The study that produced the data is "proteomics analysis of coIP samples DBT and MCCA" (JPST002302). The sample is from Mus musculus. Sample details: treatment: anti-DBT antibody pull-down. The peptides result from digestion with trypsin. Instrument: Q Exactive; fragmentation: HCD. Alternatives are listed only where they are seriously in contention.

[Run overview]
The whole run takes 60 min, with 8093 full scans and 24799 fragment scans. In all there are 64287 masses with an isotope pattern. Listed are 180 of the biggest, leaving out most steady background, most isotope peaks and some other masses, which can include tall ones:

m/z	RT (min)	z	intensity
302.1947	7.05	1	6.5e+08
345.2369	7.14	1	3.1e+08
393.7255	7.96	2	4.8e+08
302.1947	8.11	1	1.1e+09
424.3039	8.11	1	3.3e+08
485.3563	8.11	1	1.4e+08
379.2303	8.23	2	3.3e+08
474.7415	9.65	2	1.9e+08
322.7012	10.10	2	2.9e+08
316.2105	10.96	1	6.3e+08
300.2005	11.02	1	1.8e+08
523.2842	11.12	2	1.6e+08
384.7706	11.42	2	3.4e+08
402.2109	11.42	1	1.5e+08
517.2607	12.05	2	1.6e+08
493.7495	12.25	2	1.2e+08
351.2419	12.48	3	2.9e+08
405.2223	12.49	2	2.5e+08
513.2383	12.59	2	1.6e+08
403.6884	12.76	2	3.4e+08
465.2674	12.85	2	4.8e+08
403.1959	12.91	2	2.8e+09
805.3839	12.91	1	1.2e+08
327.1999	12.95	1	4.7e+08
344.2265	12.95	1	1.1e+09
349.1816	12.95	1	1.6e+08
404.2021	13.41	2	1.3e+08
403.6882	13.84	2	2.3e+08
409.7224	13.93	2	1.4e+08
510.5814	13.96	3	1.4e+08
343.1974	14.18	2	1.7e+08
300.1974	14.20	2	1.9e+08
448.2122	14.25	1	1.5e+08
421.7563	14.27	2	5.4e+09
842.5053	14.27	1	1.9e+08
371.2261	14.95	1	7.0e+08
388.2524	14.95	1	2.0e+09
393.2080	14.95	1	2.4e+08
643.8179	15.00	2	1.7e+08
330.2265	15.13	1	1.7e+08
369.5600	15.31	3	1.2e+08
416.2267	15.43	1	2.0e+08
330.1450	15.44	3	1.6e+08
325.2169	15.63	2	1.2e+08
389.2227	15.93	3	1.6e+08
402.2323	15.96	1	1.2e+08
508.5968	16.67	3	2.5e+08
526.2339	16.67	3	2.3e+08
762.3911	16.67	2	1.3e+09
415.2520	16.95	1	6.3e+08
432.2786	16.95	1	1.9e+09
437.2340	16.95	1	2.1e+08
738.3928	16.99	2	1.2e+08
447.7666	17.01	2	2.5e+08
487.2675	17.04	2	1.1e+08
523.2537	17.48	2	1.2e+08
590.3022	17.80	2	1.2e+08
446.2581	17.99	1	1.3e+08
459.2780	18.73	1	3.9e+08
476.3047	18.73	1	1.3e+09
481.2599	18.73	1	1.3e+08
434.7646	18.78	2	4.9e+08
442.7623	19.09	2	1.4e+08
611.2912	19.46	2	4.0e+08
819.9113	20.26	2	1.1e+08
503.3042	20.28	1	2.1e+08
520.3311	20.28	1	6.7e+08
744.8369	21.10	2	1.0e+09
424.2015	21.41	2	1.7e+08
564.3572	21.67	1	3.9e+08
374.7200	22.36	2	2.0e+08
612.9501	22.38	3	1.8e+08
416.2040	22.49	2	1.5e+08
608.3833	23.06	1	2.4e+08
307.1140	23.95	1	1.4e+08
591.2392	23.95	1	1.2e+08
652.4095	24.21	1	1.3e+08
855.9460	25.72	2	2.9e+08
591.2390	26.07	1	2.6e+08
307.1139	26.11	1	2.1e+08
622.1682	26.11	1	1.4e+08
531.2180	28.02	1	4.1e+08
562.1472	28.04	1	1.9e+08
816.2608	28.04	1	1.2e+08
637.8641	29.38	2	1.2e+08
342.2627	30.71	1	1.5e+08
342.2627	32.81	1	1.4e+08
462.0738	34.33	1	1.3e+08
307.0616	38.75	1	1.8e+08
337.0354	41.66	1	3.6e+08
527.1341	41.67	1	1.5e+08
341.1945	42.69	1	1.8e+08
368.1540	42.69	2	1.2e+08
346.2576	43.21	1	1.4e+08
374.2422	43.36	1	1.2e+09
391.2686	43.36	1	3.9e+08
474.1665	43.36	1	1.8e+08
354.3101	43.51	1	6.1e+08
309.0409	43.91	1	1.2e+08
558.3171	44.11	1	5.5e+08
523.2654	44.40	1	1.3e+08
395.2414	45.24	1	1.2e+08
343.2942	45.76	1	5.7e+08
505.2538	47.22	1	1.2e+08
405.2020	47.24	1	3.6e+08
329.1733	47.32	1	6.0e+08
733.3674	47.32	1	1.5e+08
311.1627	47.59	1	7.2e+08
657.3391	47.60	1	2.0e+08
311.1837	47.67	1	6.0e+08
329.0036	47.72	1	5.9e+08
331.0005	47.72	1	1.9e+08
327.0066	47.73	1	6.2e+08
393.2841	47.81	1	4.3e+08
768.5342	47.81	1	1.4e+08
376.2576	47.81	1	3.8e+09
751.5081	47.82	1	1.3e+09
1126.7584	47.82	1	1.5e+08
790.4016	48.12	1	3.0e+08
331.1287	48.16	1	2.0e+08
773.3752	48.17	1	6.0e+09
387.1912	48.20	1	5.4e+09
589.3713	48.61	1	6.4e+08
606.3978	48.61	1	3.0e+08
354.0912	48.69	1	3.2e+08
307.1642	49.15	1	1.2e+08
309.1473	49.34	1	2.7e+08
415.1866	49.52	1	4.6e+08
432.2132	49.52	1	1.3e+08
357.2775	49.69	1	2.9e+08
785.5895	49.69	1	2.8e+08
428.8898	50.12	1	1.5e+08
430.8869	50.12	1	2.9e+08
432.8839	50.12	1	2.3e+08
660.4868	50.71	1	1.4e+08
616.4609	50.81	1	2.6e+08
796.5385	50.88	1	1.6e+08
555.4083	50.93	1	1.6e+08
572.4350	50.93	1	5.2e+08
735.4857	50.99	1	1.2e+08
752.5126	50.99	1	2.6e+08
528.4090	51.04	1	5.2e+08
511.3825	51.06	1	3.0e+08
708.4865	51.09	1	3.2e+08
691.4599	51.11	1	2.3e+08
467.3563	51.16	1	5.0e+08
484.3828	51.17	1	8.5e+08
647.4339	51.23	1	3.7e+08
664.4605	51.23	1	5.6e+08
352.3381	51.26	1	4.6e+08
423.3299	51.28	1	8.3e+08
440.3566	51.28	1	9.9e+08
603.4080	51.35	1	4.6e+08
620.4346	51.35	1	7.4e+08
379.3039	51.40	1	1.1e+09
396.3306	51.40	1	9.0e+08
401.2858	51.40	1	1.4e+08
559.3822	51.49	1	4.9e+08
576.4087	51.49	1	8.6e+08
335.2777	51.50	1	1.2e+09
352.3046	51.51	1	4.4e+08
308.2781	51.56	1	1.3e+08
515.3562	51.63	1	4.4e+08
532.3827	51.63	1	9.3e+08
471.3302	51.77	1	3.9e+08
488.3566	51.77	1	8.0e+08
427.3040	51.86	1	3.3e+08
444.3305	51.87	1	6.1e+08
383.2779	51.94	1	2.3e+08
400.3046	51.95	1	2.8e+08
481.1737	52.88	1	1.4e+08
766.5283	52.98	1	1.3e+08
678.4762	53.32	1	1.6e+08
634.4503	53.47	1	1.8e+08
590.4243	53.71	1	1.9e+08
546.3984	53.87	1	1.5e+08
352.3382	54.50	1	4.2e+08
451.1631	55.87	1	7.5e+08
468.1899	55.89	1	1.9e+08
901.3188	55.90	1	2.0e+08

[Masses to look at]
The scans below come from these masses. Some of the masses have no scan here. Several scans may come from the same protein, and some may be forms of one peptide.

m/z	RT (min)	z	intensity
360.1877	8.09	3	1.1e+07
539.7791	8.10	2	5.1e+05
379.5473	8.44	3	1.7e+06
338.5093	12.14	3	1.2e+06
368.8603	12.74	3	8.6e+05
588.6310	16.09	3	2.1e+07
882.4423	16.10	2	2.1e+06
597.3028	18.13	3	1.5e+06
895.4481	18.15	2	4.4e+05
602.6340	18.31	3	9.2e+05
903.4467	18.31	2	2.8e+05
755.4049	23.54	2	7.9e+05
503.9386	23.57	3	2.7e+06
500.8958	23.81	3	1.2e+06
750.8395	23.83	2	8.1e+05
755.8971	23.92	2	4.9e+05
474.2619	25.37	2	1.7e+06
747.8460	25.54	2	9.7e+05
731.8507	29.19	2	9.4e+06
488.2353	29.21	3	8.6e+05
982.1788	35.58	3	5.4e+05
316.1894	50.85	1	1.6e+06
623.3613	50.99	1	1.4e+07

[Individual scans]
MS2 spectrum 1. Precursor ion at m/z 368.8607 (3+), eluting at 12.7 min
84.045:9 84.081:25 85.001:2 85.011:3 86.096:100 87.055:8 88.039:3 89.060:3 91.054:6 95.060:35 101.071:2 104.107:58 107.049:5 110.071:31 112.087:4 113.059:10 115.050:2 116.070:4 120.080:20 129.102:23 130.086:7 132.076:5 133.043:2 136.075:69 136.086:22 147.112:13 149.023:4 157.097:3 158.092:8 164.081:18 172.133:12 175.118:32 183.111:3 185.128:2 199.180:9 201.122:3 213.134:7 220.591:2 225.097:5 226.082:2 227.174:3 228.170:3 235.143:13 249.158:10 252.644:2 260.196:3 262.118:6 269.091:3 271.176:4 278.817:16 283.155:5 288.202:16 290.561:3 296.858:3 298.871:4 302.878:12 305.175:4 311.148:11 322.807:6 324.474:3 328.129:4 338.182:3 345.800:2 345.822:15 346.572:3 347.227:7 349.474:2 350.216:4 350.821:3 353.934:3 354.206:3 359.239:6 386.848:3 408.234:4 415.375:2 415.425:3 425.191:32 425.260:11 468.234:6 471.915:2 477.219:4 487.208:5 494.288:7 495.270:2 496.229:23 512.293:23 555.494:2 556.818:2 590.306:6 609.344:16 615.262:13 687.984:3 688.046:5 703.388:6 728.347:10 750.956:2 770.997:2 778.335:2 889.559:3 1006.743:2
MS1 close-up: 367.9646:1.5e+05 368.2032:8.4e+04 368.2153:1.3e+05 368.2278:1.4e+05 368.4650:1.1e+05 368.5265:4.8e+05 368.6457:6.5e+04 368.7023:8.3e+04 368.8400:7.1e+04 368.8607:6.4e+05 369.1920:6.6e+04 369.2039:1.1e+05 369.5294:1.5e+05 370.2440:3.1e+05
Interpreted peaks: 86.10 = imm. L/I, 87.06 = imm. N, 110.07 = imm. H, 112.09 = imm. R-NH3, 120.08 = imm. F, 136.09 = a1, 158.09 = y1-NH3, 164.08 = b1, 175.12 = y1, 213.13 = y3(2+), 225.10 = SH internal, 262.12 = FN internal, 271.18 = y2-NH3, 283.16 = a2, 288.20 = y2, 305.18 = y5(2+), 311.15 = b2, 338.18 = SHI internal, 408.23 = y3-NH3, 425.19 = b3, 425.26 = y3, 468.23 = a4, 495.27 = y4-NH3, 496.23 = b4, 512.29 = y4, 609.34 = y5
Match: (+26)-HFNAPSHIR (0.90)

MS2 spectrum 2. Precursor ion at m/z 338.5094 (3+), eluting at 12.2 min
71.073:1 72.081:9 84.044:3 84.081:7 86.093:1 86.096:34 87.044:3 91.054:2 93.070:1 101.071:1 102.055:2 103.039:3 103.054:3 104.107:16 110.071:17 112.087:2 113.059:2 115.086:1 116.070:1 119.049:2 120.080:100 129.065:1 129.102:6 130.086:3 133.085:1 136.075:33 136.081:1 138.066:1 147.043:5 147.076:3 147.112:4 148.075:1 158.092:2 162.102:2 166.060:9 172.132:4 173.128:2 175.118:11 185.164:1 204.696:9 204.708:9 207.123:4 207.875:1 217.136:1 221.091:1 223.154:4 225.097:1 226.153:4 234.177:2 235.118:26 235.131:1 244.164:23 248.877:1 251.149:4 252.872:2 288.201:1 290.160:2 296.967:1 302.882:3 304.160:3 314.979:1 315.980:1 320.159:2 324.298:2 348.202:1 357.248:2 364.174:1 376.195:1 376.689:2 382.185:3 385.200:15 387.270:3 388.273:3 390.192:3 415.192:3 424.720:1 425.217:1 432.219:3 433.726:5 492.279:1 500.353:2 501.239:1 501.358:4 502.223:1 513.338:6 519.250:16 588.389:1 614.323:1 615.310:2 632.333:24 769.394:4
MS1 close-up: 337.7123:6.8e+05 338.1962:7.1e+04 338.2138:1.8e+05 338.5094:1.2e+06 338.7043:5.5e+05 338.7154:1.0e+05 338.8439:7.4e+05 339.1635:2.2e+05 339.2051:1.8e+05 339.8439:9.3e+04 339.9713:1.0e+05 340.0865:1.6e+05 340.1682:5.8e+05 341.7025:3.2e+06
Interpreted peaks: 84.04 = imm. E-H2O, 86.10 = imm. L/I, 101.07 = imm. Q, 102.06 = imm. E, 110.07 = imm. H, 112.09 = imm. R-NH3, 120.08 = imm. F, 158.09 = y1-NH3, 175.12 = y1, 207.12 = PH-CO internal, 223.15 = HL-CO internal, 235.12 = PH internal, 251.15 = HL internal, 304.16 = y2, 348.20 = PHL internal, 364.17 = b3-H2O, 376.20 = y6-H2O(2+), 376.69 = y6-NH3(2+), 382.19 = b3, 385.20 = y6(2+), 415.19 = y3-NH3, 424.72 = y7-H2O(2+), 425.22 = y7-NH3(2+), 432.22 = y3, 433.73 = y7(2+), 501.24 = y4-H2O, 502.22 = y4-NH3, 519.25 = y4, 614.32 = y5-H2O, 615.31 = y5-NH3, 632.33 = y5, 769.39 = y6
Match: FPHLSQER (0.99)

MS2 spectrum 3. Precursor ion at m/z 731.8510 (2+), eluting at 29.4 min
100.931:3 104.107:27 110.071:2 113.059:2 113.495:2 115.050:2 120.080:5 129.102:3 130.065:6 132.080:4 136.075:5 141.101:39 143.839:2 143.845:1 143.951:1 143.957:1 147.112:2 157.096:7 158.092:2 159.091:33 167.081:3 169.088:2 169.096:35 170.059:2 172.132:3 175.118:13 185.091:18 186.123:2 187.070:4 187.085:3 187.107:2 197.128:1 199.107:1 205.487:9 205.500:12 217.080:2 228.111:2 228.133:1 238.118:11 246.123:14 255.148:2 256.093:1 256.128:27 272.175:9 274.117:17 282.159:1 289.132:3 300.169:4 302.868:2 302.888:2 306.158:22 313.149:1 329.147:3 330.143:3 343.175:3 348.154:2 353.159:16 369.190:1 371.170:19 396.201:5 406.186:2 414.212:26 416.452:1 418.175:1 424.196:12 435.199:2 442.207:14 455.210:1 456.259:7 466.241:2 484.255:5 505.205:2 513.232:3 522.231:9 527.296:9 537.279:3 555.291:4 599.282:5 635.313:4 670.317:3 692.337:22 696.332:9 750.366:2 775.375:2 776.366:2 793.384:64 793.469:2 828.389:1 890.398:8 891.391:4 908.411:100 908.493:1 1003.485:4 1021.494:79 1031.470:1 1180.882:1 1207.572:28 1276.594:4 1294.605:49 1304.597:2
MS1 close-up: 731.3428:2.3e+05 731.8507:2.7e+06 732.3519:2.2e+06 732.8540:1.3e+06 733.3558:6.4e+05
Interpreted peaks: 141.10 = a2, 157.10 = PS-CO internal, 158.09 = y1-NH3, 159.09 = imm. W, 167.08 = PS-H2O internal, 169.10 = b2, 175.12 = y1, 185.09 = PS internal, 217.08 = DT internal, 228.13 = a3, 238.12 = b3-H2O, 246.12 = SW-CO internal, 256.13 = b3, 272.18 = WI-CO internal, 274.12 = SW internal, 289.13 = y2-NH3, 300.17 = WI internal, 306.16 = y2, 353.16 = PSW-H2O internal, 371.17 = PSW internal, 414.21 = a4, 418.18 = y3-NH3, 424.20 = b4-H2O, 435.20 = y3, 442.21 = b4, 484.26 = PSWI internal, 505.21 = y4-NH3, 522.23 = y4, 527.30 = a5, 537.28 = b5-H2O, 555.29 = b5, 599.28 = PSWID internal, 635.31 = y5, 670.32 = b6, 692.34 = y6, 696.33 = y12(2+), 775.38 = y7-H2O, 793.38 = y7, 828.39 = b8, 890.40 = y8-H2O, 891.39 = y8-NH3, 908.41 = y8, 1003.49 = y9-H2O, 1021.49 = y9, 1207.57 = y10, 1276.59 = y11-H2O, 1294.61 = y11
Match: APSWIDTGLSEMR (0.99)

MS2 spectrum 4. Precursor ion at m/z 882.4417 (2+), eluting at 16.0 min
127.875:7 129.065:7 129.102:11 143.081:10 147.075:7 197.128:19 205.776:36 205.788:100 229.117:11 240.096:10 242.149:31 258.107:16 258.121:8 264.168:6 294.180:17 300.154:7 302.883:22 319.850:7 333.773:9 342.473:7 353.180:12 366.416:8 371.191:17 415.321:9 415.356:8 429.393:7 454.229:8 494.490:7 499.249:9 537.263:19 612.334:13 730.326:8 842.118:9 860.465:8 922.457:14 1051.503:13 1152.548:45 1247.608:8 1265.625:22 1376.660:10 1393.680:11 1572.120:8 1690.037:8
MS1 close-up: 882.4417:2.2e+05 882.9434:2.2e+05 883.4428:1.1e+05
Interpreted peaks: 129.10 = y1-H2O, 143.08 = b2, 242.15 = b3, 294.18 = y2, 300.15 = AVE internal, 353.18 = b4-H2O, 371.19 = b4, 499.25 = b5, 537.26 = y4, 612.33 = b6, 922.46 = y7, 1051.50 = y8, 1152.55 = y9, 1247.61 = y10-H2O, 1265.63 = y10, 1376.66 = y11-NH3, 1393.68 = y11
Match: AAVEQLTEEQKNEFK (0.99)

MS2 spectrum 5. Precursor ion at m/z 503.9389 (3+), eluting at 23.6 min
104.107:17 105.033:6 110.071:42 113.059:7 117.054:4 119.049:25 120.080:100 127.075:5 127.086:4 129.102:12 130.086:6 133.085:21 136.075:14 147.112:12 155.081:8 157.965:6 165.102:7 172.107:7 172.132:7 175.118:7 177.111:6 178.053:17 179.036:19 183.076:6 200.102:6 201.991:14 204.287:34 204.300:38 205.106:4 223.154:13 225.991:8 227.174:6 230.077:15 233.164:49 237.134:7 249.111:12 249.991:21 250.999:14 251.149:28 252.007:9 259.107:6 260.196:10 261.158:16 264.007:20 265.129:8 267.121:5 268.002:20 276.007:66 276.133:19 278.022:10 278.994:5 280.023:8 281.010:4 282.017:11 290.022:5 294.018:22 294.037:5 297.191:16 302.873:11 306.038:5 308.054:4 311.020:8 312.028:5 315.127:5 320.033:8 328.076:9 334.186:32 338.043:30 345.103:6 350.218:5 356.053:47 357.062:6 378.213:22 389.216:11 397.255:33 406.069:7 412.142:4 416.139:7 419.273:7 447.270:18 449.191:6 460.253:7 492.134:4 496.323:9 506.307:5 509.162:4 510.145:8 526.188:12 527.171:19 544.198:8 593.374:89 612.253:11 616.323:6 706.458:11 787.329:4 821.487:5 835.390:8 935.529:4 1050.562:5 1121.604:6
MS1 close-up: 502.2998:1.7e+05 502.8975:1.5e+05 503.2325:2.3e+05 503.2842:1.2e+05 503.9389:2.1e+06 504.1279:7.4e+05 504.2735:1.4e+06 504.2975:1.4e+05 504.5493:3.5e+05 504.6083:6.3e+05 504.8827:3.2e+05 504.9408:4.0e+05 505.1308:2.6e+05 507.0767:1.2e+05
Interpreted peaks: 110.07 = imm. H, 120.08 = imm. F, 129.10 = y1-H2O, 130.09 = y1-NH3, 147.11 = y1, 233.16 = a2, 260.20 = y2, 261.16 = b2, 297.19 = y5(2+), 315.13 = QAD internal, 334.19 = PVH internal, 345.10 = DND internal, 350.22 = VHL internal, 389.22 = b3, 397.26 = y3, 416.14 = ADND internal, 447.27 = LPVH internal, 460.25 = b4, 496.32 = y4, 593.37 = y5, 616.32 = y11-H2O(2+), 706.46 = y6, 787.33 = b7-NH3, 821.49 = y7, 935.53 = y8, 1050.56 = y9
Match: LFQADNDLPVHLK (0.99)

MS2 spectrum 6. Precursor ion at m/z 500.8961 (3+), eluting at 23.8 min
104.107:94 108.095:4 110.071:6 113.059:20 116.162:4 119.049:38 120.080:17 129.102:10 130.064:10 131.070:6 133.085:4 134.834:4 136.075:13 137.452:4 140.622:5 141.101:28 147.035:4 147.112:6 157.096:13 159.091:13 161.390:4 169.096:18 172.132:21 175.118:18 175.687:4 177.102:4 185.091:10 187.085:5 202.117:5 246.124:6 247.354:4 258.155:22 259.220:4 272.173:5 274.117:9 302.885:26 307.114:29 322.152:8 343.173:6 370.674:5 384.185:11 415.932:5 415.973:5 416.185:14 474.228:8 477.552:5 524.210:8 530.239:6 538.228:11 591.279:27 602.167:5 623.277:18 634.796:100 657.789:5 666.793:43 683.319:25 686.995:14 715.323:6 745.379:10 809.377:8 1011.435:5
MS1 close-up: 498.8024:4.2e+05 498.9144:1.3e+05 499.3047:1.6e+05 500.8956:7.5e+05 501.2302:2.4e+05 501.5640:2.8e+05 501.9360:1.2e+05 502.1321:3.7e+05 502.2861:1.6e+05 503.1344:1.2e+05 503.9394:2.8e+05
Against scan 3, the neutral mass is about 37.98 Da heavier. Shared peaks include scan 3's b2 and y1. Moved by the same mass, divided by the ion's charge: that scan's y12(2+) to 715.32.
Interpreted peaks: 141.10 = a2, 159.09 = imm. W, 169.10 = b2, 175.12 = y1, 258.16 = y2-CH4SO, 322.15 = y2, 474.23 = y4-CH4SO, 524.21 = SWID(na) internal, 530.24 = y9(2+), 538.23 = y4, 591.28 = y10-CH4SO(2+), 623.28 = y10(2+), 634.80 = y11-CH4SO(2+), 657.79 = y11-H2O(2+), 666.79 = y11(2+), 683.32 = y12-CH4SO(2+), 715.32 = y12(2+), 745.38 = y7-CH4SO, 809.38 = y7
Match: APSWIDTGLSEM(ox)R + a sodium ion in place of a proton (+21.982 Da) (site open) (0.90)

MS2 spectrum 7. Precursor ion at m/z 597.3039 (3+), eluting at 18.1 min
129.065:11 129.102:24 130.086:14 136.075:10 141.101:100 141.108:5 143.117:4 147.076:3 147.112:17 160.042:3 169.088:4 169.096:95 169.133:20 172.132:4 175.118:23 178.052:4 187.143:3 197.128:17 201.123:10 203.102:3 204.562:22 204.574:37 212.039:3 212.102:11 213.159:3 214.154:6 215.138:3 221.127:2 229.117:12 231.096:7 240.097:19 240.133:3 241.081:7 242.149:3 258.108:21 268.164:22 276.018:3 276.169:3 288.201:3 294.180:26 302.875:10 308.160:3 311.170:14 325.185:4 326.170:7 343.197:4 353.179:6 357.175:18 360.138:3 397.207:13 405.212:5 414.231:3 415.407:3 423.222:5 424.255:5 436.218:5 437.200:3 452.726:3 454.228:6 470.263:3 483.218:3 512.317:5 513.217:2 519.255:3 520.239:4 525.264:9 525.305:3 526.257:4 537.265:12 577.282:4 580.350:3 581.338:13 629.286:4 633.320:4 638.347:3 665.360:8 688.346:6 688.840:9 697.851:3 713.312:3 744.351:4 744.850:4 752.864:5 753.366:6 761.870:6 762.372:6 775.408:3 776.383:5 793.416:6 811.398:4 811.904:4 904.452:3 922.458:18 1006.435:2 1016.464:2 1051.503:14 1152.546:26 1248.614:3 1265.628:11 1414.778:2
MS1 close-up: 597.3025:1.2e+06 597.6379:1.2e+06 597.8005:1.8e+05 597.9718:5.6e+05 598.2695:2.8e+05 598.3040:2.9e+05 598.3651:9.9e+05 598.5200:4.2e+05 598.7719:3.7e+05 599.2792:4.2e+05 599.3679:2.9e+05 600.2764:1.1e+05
Relative to scan 4, this peptide measures about 26.02 Da heavier. Shared peaks include that scan's y2, y4, y7, y8, y9 and y10. Moved by the same mass: scan 4's b2 to 169.10, b3 to 268.16, b4 to 397.21, b5 to 525.26, b6 to 638.35.
Interpreted peaks: 129.10 = y1-H2O, 130.09 = y1-NH3, 141.10 = a2, 147.11 = y1, 169.10 = b2, 187.14 = LT-CO internal, 197.13 = LT-H2O internal, 201.12 = VE-CO internal, 203.10 = TE-CO internal, 214.15 = QL-CO internal, 215.14 = LT internal, 229.12 = VE internal, 231.10 = TE internal, 240.10 = EQ-H2O internal, 242.15 = QL internal, 258.11 = EQ internal, 268.16 = b3, 276.17 = y2-H2O, 294.18 = y2, 325.19 = QLT-H2O internal, 343.20 = QLT internal, 357.18 = VEQ internal, 360.14 = TEE internal, 397.21 = b4, 405.21 = y3-H2O, 423.22 = y3, 452.73 = y7-H2O(2+), 519.26 = y4-H2O, 520.24 = y4-NH3, 525.26 = b5, 526.26 = y8(2+), 537.27 = y4, 633.32 = y10(2+), 638.35 = b6, 665.36 = y5, 688.35 = y11-H2O(2+), 688.84 = y11-NH3(2+), 752.86 = y12-H2O(2+), 753.37 = y12-H2O(2+)+i, 761.87 = y12(2+), 762.37 = y12(2+)+i, 775.41 = y6-H2O, 776.38 = y6-NH3, 793.42 = y6, 811.40 = y13(2+), 811.90 = y13(2+)+i, 904.45 = y7-H2O, 922.46 = y7, 1051.50 = y8, 1152.55 = y9, 1248.61 = y10-NH3, 1265.63 = y10
Match: (+26)-AAVEQLTEEQKNEFK (0.90)

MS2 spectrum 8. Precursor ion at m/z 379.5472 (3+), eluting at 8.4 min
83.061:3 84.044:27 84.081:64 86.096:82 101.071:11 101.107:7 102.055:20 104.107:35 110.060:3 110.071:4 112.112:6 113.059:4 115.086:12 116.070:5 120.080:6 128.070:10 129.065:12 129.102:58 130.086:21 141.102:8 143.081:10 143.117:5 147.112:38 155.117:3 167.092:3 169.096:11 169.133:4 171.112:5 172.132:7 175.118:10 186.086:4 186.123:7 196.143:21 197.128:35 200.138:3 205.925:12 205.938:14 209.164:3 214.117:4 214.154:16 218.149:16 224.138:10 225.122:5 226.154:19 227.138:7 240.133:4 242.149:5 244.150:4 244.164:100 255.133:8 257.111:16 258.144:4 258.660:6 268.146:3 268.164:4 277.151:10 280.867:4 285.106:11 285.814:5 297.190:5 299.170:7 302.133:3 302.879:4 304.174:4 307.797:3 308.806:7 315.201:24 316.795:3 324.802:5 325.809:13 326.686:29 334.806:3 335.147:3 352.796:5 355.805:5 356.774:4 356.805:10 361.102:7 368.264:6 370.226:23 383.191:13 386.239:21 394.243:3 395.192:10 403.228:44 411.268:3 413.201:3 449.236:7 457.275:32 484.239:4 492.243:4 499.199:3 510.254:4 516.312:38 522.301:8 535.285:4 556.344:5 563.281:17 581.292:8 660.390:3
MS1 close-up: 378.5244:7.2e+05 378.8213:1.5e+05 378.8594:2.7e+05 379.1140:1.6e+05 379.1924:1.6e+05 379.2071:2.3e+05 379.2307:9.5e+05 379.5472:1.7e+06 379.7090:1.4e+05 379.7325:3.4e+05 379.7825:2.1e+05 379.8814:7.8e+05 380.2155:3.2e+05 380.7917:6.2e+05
Interpreted peaks: 84.04 = imm. E-H2O, 84.08 = imm. K-NH3, 101.11 = imm. K, 102.06 = imm. E, 128.07 = a1, 129.10 = y1-H2O, 130.09 = y1-NH3, 147.11 = y1, 214.12 = AAA internal, 226.15 = y2-H2O, 227.14 = y2-NH3, 240.13 = AAP internal, 242.15 = y8(3+), 244.16 = y2, 257.11 = a2, 268.16 = PAV internal, 285.11 = b2, 297.19 = y3-H2O, 315.20 = y3, 386.24 = y4, 395.19 = b3-H2O, 413.20 = b3, 457.28 = y5, 492.24 = b4-H2O, 510.25 = b4, 556.34 = y6, 563.28 = b5-H2O, 581.29 = b5
Match: (+26)-EEKPAVAAAPK (0.80); alternatively other (0.20)

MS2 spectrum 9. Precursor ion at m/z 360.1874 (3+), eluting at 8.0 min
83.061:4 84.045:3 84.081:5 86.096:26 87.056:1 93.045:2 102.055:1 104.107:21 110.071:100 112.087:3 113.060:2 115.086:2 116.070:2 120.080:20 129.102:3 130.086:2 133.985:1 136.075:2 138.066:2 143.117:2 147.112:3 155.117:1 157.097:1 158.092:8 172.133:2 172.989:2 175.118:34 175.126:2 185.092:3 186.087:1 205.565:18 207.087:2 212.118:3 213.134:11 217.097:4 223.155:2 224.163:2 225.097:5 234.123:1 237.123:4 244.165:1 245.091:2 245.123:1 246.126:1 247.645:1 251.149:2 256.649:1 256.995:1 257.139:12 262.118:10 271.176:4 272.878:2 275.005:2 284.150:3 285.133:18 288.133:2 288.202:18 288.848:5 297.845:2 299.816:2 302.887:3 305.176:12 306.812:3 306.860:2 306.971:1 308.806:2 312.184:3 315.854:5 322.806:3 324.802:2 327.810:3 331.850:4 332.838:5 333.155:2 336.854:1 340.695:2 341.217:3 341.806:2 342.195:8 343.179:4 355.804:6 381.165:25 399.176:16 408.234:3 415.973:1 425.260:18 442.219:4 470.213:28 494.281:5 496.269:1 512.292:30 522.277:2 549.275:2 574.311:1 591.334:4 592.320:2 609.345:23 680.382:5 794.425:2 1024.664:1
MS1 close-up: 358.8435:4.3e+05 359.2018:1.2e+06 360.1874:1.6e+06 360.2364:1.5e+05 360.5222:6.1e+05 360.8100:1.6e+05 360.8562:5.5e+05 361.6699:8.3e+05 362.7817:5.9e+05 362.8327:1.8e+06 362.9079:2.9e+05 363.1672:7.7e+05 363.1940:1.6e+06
Relative to scan 1, the neutral mass is about 26.02 Da lighter. Recurring here: that scan's y1, y2, y3, y3(2+), y4, y5 and y5(2+). Shifted by that mass: scan 1's b2 to 285.13, b3 to 399.18, b4 to 470.21.
Interpreted peaks: 86.10 = imm. L/I, 87.06 = imm. N, 110.07 = imm. H, 112.09 = imm. R-NH3, 120.08 = imm. F, 157.10 = PS-CO internal, 158.09 = y1-NH3, 175.12 = y1, 185.09 = PS internal, 186.09 = NA internal, 207.09 = SH-H2O internal, 213.13 = y3(2+), 223.16 = HI-CO internal, 225.10 = SH internal, 234.12 = FN-CO internal, 247.65 = y4-H2O(2+), 251.15 = HI internal, 256.65 = y4(2+), 257.14 = a2, 262.12 = FN internal, 271.18 = y2-NH3, 285.13 = b2, 288.20 = y2, 305.18 = y5(2+), 333.16 = FNA internal, 340.70 = y6(2+), 381.17 = b3-H2O, 399.18 = b3, 408.23 = y3-NH3, 425.26 = y3, 442.22 = a4, 470.21 = b4, 494.28 = y4-H2O, 512.29 = y4, 591.33 = y5-H2O, 592.32 = y5-NH3, 609.35 = y5, 680.38 = y6, 794.43 = y7
Match: HFNAPSHIR (0.99)

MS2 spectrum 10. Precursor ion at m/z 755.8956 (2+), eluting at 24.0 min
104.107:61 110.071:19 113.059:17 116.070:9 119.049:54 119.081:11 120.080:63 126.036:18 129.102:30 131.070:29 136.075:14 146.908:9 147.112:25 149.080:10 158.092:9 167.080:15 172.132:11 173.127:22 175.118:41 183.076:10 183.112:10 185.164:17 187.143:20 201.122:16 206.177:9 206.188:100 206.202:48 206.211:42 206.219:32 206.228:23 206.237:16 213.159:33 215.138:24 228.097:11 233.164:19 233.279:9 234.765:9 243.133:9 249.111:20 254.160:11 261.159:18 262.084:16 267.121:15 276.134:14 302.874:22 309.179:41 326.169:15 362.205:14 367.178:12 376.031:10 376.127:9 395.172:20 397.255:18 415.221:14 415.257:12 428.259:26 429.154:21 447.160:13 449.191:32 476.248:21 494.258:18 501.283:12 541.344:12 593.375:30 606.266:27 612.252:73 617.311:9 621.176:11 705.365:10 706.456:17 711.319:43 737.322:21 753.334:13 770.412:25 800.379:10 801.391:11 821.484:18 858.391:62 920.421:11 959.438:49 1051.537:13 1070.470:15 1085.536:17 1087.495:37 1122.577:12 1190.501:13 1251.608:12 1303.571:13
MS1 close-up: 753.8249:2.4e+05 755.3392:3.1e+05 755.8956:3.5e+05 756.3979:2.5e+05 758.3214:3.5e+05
Compared with scan 5, the neutral mass is about 0.98 Da heavier. Shared peaks include that scan's b2, y1, y3, y5, y6 and y7. Moved by the same mass: that scan's y9 to 1051.54.
Interpreted peaks: 110.07 = imm. H, 120.08 = imm. F, 129.10 = y1-H2O, 147.11 = y1, 233.16 = a2, 261.16 = b2, 397.26 = y3, 593.38 = y5, 617.31 = y11-NH3(2+), 706.46 = y6, 821.48 = y7, 1051.54 = y9, 1122.58 = y10
Match: LFQADN(deam)DLPVHLK (0.90)

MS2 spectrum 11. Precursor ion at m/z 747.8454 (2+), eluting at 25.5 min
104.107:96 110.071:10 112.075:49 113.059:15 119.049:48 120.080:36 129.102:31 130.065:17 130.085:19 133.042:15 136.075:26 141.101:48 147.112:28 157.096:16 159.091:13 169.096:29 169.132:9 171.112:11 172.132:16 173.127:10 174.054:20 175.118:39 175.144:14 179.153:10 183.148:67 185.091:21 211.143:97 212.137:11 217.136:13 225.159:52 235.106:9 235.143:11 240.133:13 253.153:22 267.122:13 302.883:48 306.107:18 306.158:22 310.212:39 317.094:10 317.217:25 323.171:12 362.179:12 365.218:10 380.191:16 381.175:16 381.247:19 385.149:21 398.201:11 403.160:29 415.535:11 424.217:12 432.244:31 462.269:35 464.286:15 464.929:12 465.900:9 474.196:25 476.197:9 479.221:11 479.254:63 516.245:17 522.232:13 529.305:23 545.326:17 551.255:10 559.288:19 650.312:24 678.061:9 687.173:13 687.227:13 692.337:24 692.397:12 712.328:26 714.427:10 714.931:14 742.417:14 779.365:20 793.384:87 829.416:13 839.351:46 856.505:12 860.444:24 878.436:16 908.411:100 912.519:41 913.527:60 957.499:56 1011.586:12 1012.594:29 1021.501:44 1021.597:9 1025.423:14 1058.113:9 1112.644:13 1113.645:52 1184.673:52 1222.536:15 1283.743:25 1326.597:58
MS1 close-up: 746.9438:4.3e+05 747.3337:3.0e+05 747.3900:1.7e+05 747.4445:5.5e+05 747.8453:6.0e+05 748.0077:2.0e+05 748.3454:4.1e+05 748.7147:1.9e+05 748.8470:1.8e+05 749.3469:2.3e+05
Compared with scan 3, this peptide measures about 31.99 Da heavier. The peaks in common include scan 3's b2, y1, y2, y4, y6, y7, y8 and y9. Shifted by that mass, divided by the ion's charge: that scan's b4 to 474.20, y11 to 1326.60, y12(2+) to 712.33.
Interpreted peaks: 141.10 = a2, 159.09 = imm. W, 169.10 = b2, 175.12 = y1, 306.16 = y2, 385.15 = PSW(diox)-H2O internal, 403.16 = PSW(diox) internal, 474.20 = b4, 516.25 = PSW(diox)I internal, 522.23 = y4, 692.34 = y6, 712.33 = y12(2+), 793.38 = y7, 908.41 = y8, 1021.50 = y9, 1222.54 = y10-NH3, 1326.60 = y11
Match: APSW(diox)IDTGLSEMR (0.90)

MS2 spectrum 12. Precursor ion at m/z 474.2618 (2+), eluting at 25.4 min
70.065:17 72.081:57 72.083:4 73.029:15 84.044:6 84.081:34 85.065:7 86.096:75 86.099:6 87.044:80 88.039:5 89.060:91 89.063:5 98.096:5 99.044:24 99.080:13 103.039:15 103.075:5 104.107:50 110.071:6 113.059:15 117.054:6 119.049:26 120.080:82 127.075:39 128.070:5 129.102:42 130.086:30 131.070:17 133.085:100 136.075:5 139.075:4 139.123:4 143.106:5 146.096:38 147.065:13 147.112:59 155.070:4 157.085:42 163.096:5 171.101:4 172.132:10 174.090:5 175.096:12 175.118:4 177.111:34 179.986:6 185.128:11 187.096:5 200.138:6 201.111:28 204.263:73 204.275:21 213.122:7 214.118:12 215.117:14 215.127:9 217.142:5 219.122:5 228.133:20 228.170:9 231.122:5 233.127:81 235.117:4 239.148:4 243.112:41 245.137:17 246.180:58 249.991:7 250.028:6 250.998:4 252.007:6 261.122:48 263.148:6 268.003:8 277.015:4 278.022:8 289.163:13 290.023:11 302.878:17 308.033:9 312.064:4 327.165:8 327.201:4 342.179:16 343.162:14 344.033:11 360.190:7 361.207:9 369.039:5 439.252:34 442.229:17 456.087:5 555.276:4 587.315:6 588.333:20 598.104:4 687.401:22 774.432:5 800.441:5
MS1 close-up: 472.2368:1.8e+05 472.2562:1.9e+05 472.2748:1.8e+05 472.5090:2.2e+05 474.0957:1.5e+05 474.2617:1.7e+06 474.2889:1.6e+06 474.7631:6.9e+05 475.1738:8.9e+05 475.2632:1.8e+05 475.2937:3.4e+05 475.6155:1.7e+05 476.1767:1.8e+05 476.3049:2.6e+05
Interpreted peaks: 72.08 = imm. V, 84.08 = imm. K-NH3, 86.10 = imm. L/I, 88.04 = imm. D, 120.08 = imm. F, 129.10 = y1-H2O, 130.09 = y1-NH3, 146.10 = a1, 147.11 = y1, 174.09 = b1, 228.17 = y2-H2O, 233.13 = a2, 243.11 = b2-H2O, 246.18 = y2, 261.12 = b2, 327.20 = VNL internal, 342.18 = b3-H2O, 343.16 = NLD internal, 360.19 = b3, 361.21 = y3, 442.23 = VNLD internal, 587.32 = b5, 588.33 = y5, 687.40 = y6, 774.43 = y7
Match: (+26)-FSVNLDVK (0.85); alternatively other (0.15)

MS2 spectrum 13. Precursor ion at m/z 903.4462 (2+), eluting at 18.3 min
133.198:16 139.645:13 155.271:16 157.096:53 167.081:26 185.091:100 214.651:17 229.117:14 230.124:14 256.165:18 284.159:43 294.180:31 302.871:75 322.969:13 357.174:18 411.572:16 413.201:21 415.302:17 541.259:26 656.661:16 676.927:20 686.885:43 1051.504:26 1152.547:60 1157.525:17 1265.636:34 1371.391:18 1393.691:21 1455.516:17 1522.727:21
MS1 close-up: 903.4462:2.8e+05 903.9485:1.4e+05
Relative to scan 4, the neutral mass is about 42.01 Da heavier. Recurring here: that scan's y2, y8, y9, y10 and y11. Shifted by that mass: scan 4's b2 to 185.09, b3 to 284.16, b4 to 413.20, b5 to 541.26.
Interpreted peaks: 157.10 = a2, 167.08 = b2-H2O, 185.09 = b2, 229.12 = VE internal, 256.17 = a3, 284.16 = b3, 294.18 = y2, 357.17 = VEQ internal, 413.20 = b4, 541.26 = b5, 1051.50 = y8, 1152.55 = y9, 1265.64 = y10, 1393.69 = y11, 1522.73 = y12
Match: (ac)-AAVEQLTEEQKNEFK (0.85); alternatively other (0.15)

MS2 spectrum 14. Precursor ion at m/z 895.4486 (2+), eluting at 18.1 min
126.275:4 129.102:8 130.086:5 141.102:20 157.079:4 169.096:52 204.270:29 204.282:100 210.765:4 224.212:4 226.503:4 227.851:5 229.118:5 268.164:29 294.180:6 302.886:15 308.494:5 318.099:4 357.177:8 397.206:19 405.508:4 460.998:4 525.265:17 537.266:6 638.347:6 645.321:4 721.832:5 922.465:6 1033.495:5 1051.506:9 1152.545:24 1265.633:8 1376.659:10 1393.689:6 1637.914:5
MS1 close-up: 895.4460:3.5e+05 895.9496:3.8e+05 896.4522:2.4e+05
Same neutral mass as scan 7, at another charge and at about the same time. Recurring here: scan 7's b5, b6, y2, y4, y7, y8, y9 and y10.
Interpreted peaks: 129.10 = y1-H2O, 130.09 = y1-NH3, 141.10 = a2, 169.10 = b2, 229.12 = VE internal, 268.16 = b3, 294.18 = y2, 357.18 = VEQ internal, 397.21 = b4, 525.27 = b5, 537.27 = y4, 638.35 = b6, 922.47 = y7, 1033.50 = y8-H2O, 1051.51 = y8, 1152.55 = y9, 1265.63 = y10, 1376.66 = y11-NH3, 1393.69 = y11
Match: (+26)-AAVEQLTEEQKNEFK (0.90)

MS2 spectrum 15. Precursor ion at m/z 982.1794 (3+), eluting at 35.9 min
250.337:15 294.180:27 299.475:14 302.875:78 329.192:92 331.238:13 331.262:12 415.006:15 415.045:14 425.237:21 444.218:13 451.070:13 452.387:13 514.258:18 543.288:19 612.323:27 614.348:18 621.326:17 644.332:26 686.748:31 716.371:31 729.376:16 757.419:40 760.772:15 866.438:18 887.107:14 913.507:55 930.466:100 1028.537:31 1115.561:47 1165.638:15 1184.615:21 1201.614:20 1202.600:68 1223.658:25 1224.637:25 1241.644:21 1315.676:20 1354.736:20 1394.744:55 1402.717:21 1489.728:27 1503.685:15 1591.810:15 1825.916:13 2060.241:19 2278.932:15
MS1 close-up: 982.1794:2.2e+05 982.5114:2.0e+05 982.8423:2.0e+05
Interpreted peaks: 329.19 = y3, 425.24 = VDPL internal, 444.22 = y4, 514.26 = b9(2+), 543.29 = y5, 612.32 = b11-H2O(2+), 621.33 = b11(2+), 644.33 = y6, 716.37 = b6, 757.42 = y7, 913.51 = y9, 930.47 = b8, 1028.54 = y10, 1115.56 = y11, 1201.61 = b23(2+), 1202.60 = y12, 1223.66 = b11-H2O, 1224.64 = b11-NH3, 1241.64 = b11, 1315.68 = y13, 1354.74 = b12, 1402.72 = y14, 1489.73 = y15
Match: YRIPADVDPLTITSSLSSDGVLTVN(deam)GPR (0.99)

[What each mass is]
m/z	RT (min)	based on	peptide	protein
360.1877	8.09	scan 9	HFNAPSHIR	Rpl26
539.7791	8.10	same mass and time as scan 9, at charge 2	HFNAPSHIR	Rpl26
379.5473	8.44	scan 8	(+26)-EEKPAVAAAPK (uncertain)	Cryab, if the peptide is right
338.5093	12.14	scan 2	FPHLSQER	Mrpl47
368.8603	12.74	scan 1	(+26)-HFNAPSHIR	Rpl26
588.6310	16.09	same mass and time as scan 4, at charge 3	AAVEQLTEEQKNEFK	Tnnc1
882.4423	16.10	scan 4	AAVEQLTEEQKNEFK	Tnnc1
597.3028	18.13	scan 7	(+26)-AAVEQLTEEQKNEFK	Tnnc1
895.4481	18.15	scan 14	(+26)-AAVEQLTEEQKNEFK	Tnnc1
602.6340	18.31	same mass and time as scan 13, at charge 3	(ac)-AAVEQLTEEQKNEFK	Tnnc1
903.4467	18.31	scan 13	(ac)-AAVEQLTEEQKNEFK	Tnnc1
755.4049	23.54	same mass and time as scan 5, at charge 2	LFQADNDLPVHLK	Cox7a1
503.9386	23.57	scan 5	LFQADNDLPVHLK	Cox7a1
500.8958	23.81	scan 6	APSWIDTGLSEM(ox)R and a sodium ion in place of a proton (+21.982 Da), position not fixed by the fragments	Cryab
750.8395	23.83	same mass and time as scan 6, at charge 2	APSWIDTGLSEM(ox)R plus a sodium ion in place of a proton (+21.982 Da), site not determined	Cryab
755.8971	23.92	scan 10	LFQADN(deam)DLPVHLK	Cox7a1
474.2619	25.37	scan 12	(+26)-FSVNLDVK	Cryab
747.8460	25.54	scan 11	APSW(diox)IDTGLSEMR	Cryab
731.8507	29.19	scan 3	APSWIDTGLSEMR	Cryab
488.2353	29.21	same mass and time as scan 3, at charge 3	APSWIDTGLSEMR	Cryab
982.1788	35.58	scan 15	YRIPADVDPLTITSSLSSDGVLTVN(deam)GPR	Cryab
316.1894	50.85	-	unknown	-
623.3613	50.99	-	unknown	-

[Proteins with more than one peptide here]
- Scans 3, 6, 11, 12 and 15: 3 peptides of Alpha-crystallin B chain (Cryab, P23927). These scans cover residues 57-69, 75-82 and 122-149 of its 175 residues. Scan 8 may belong here too.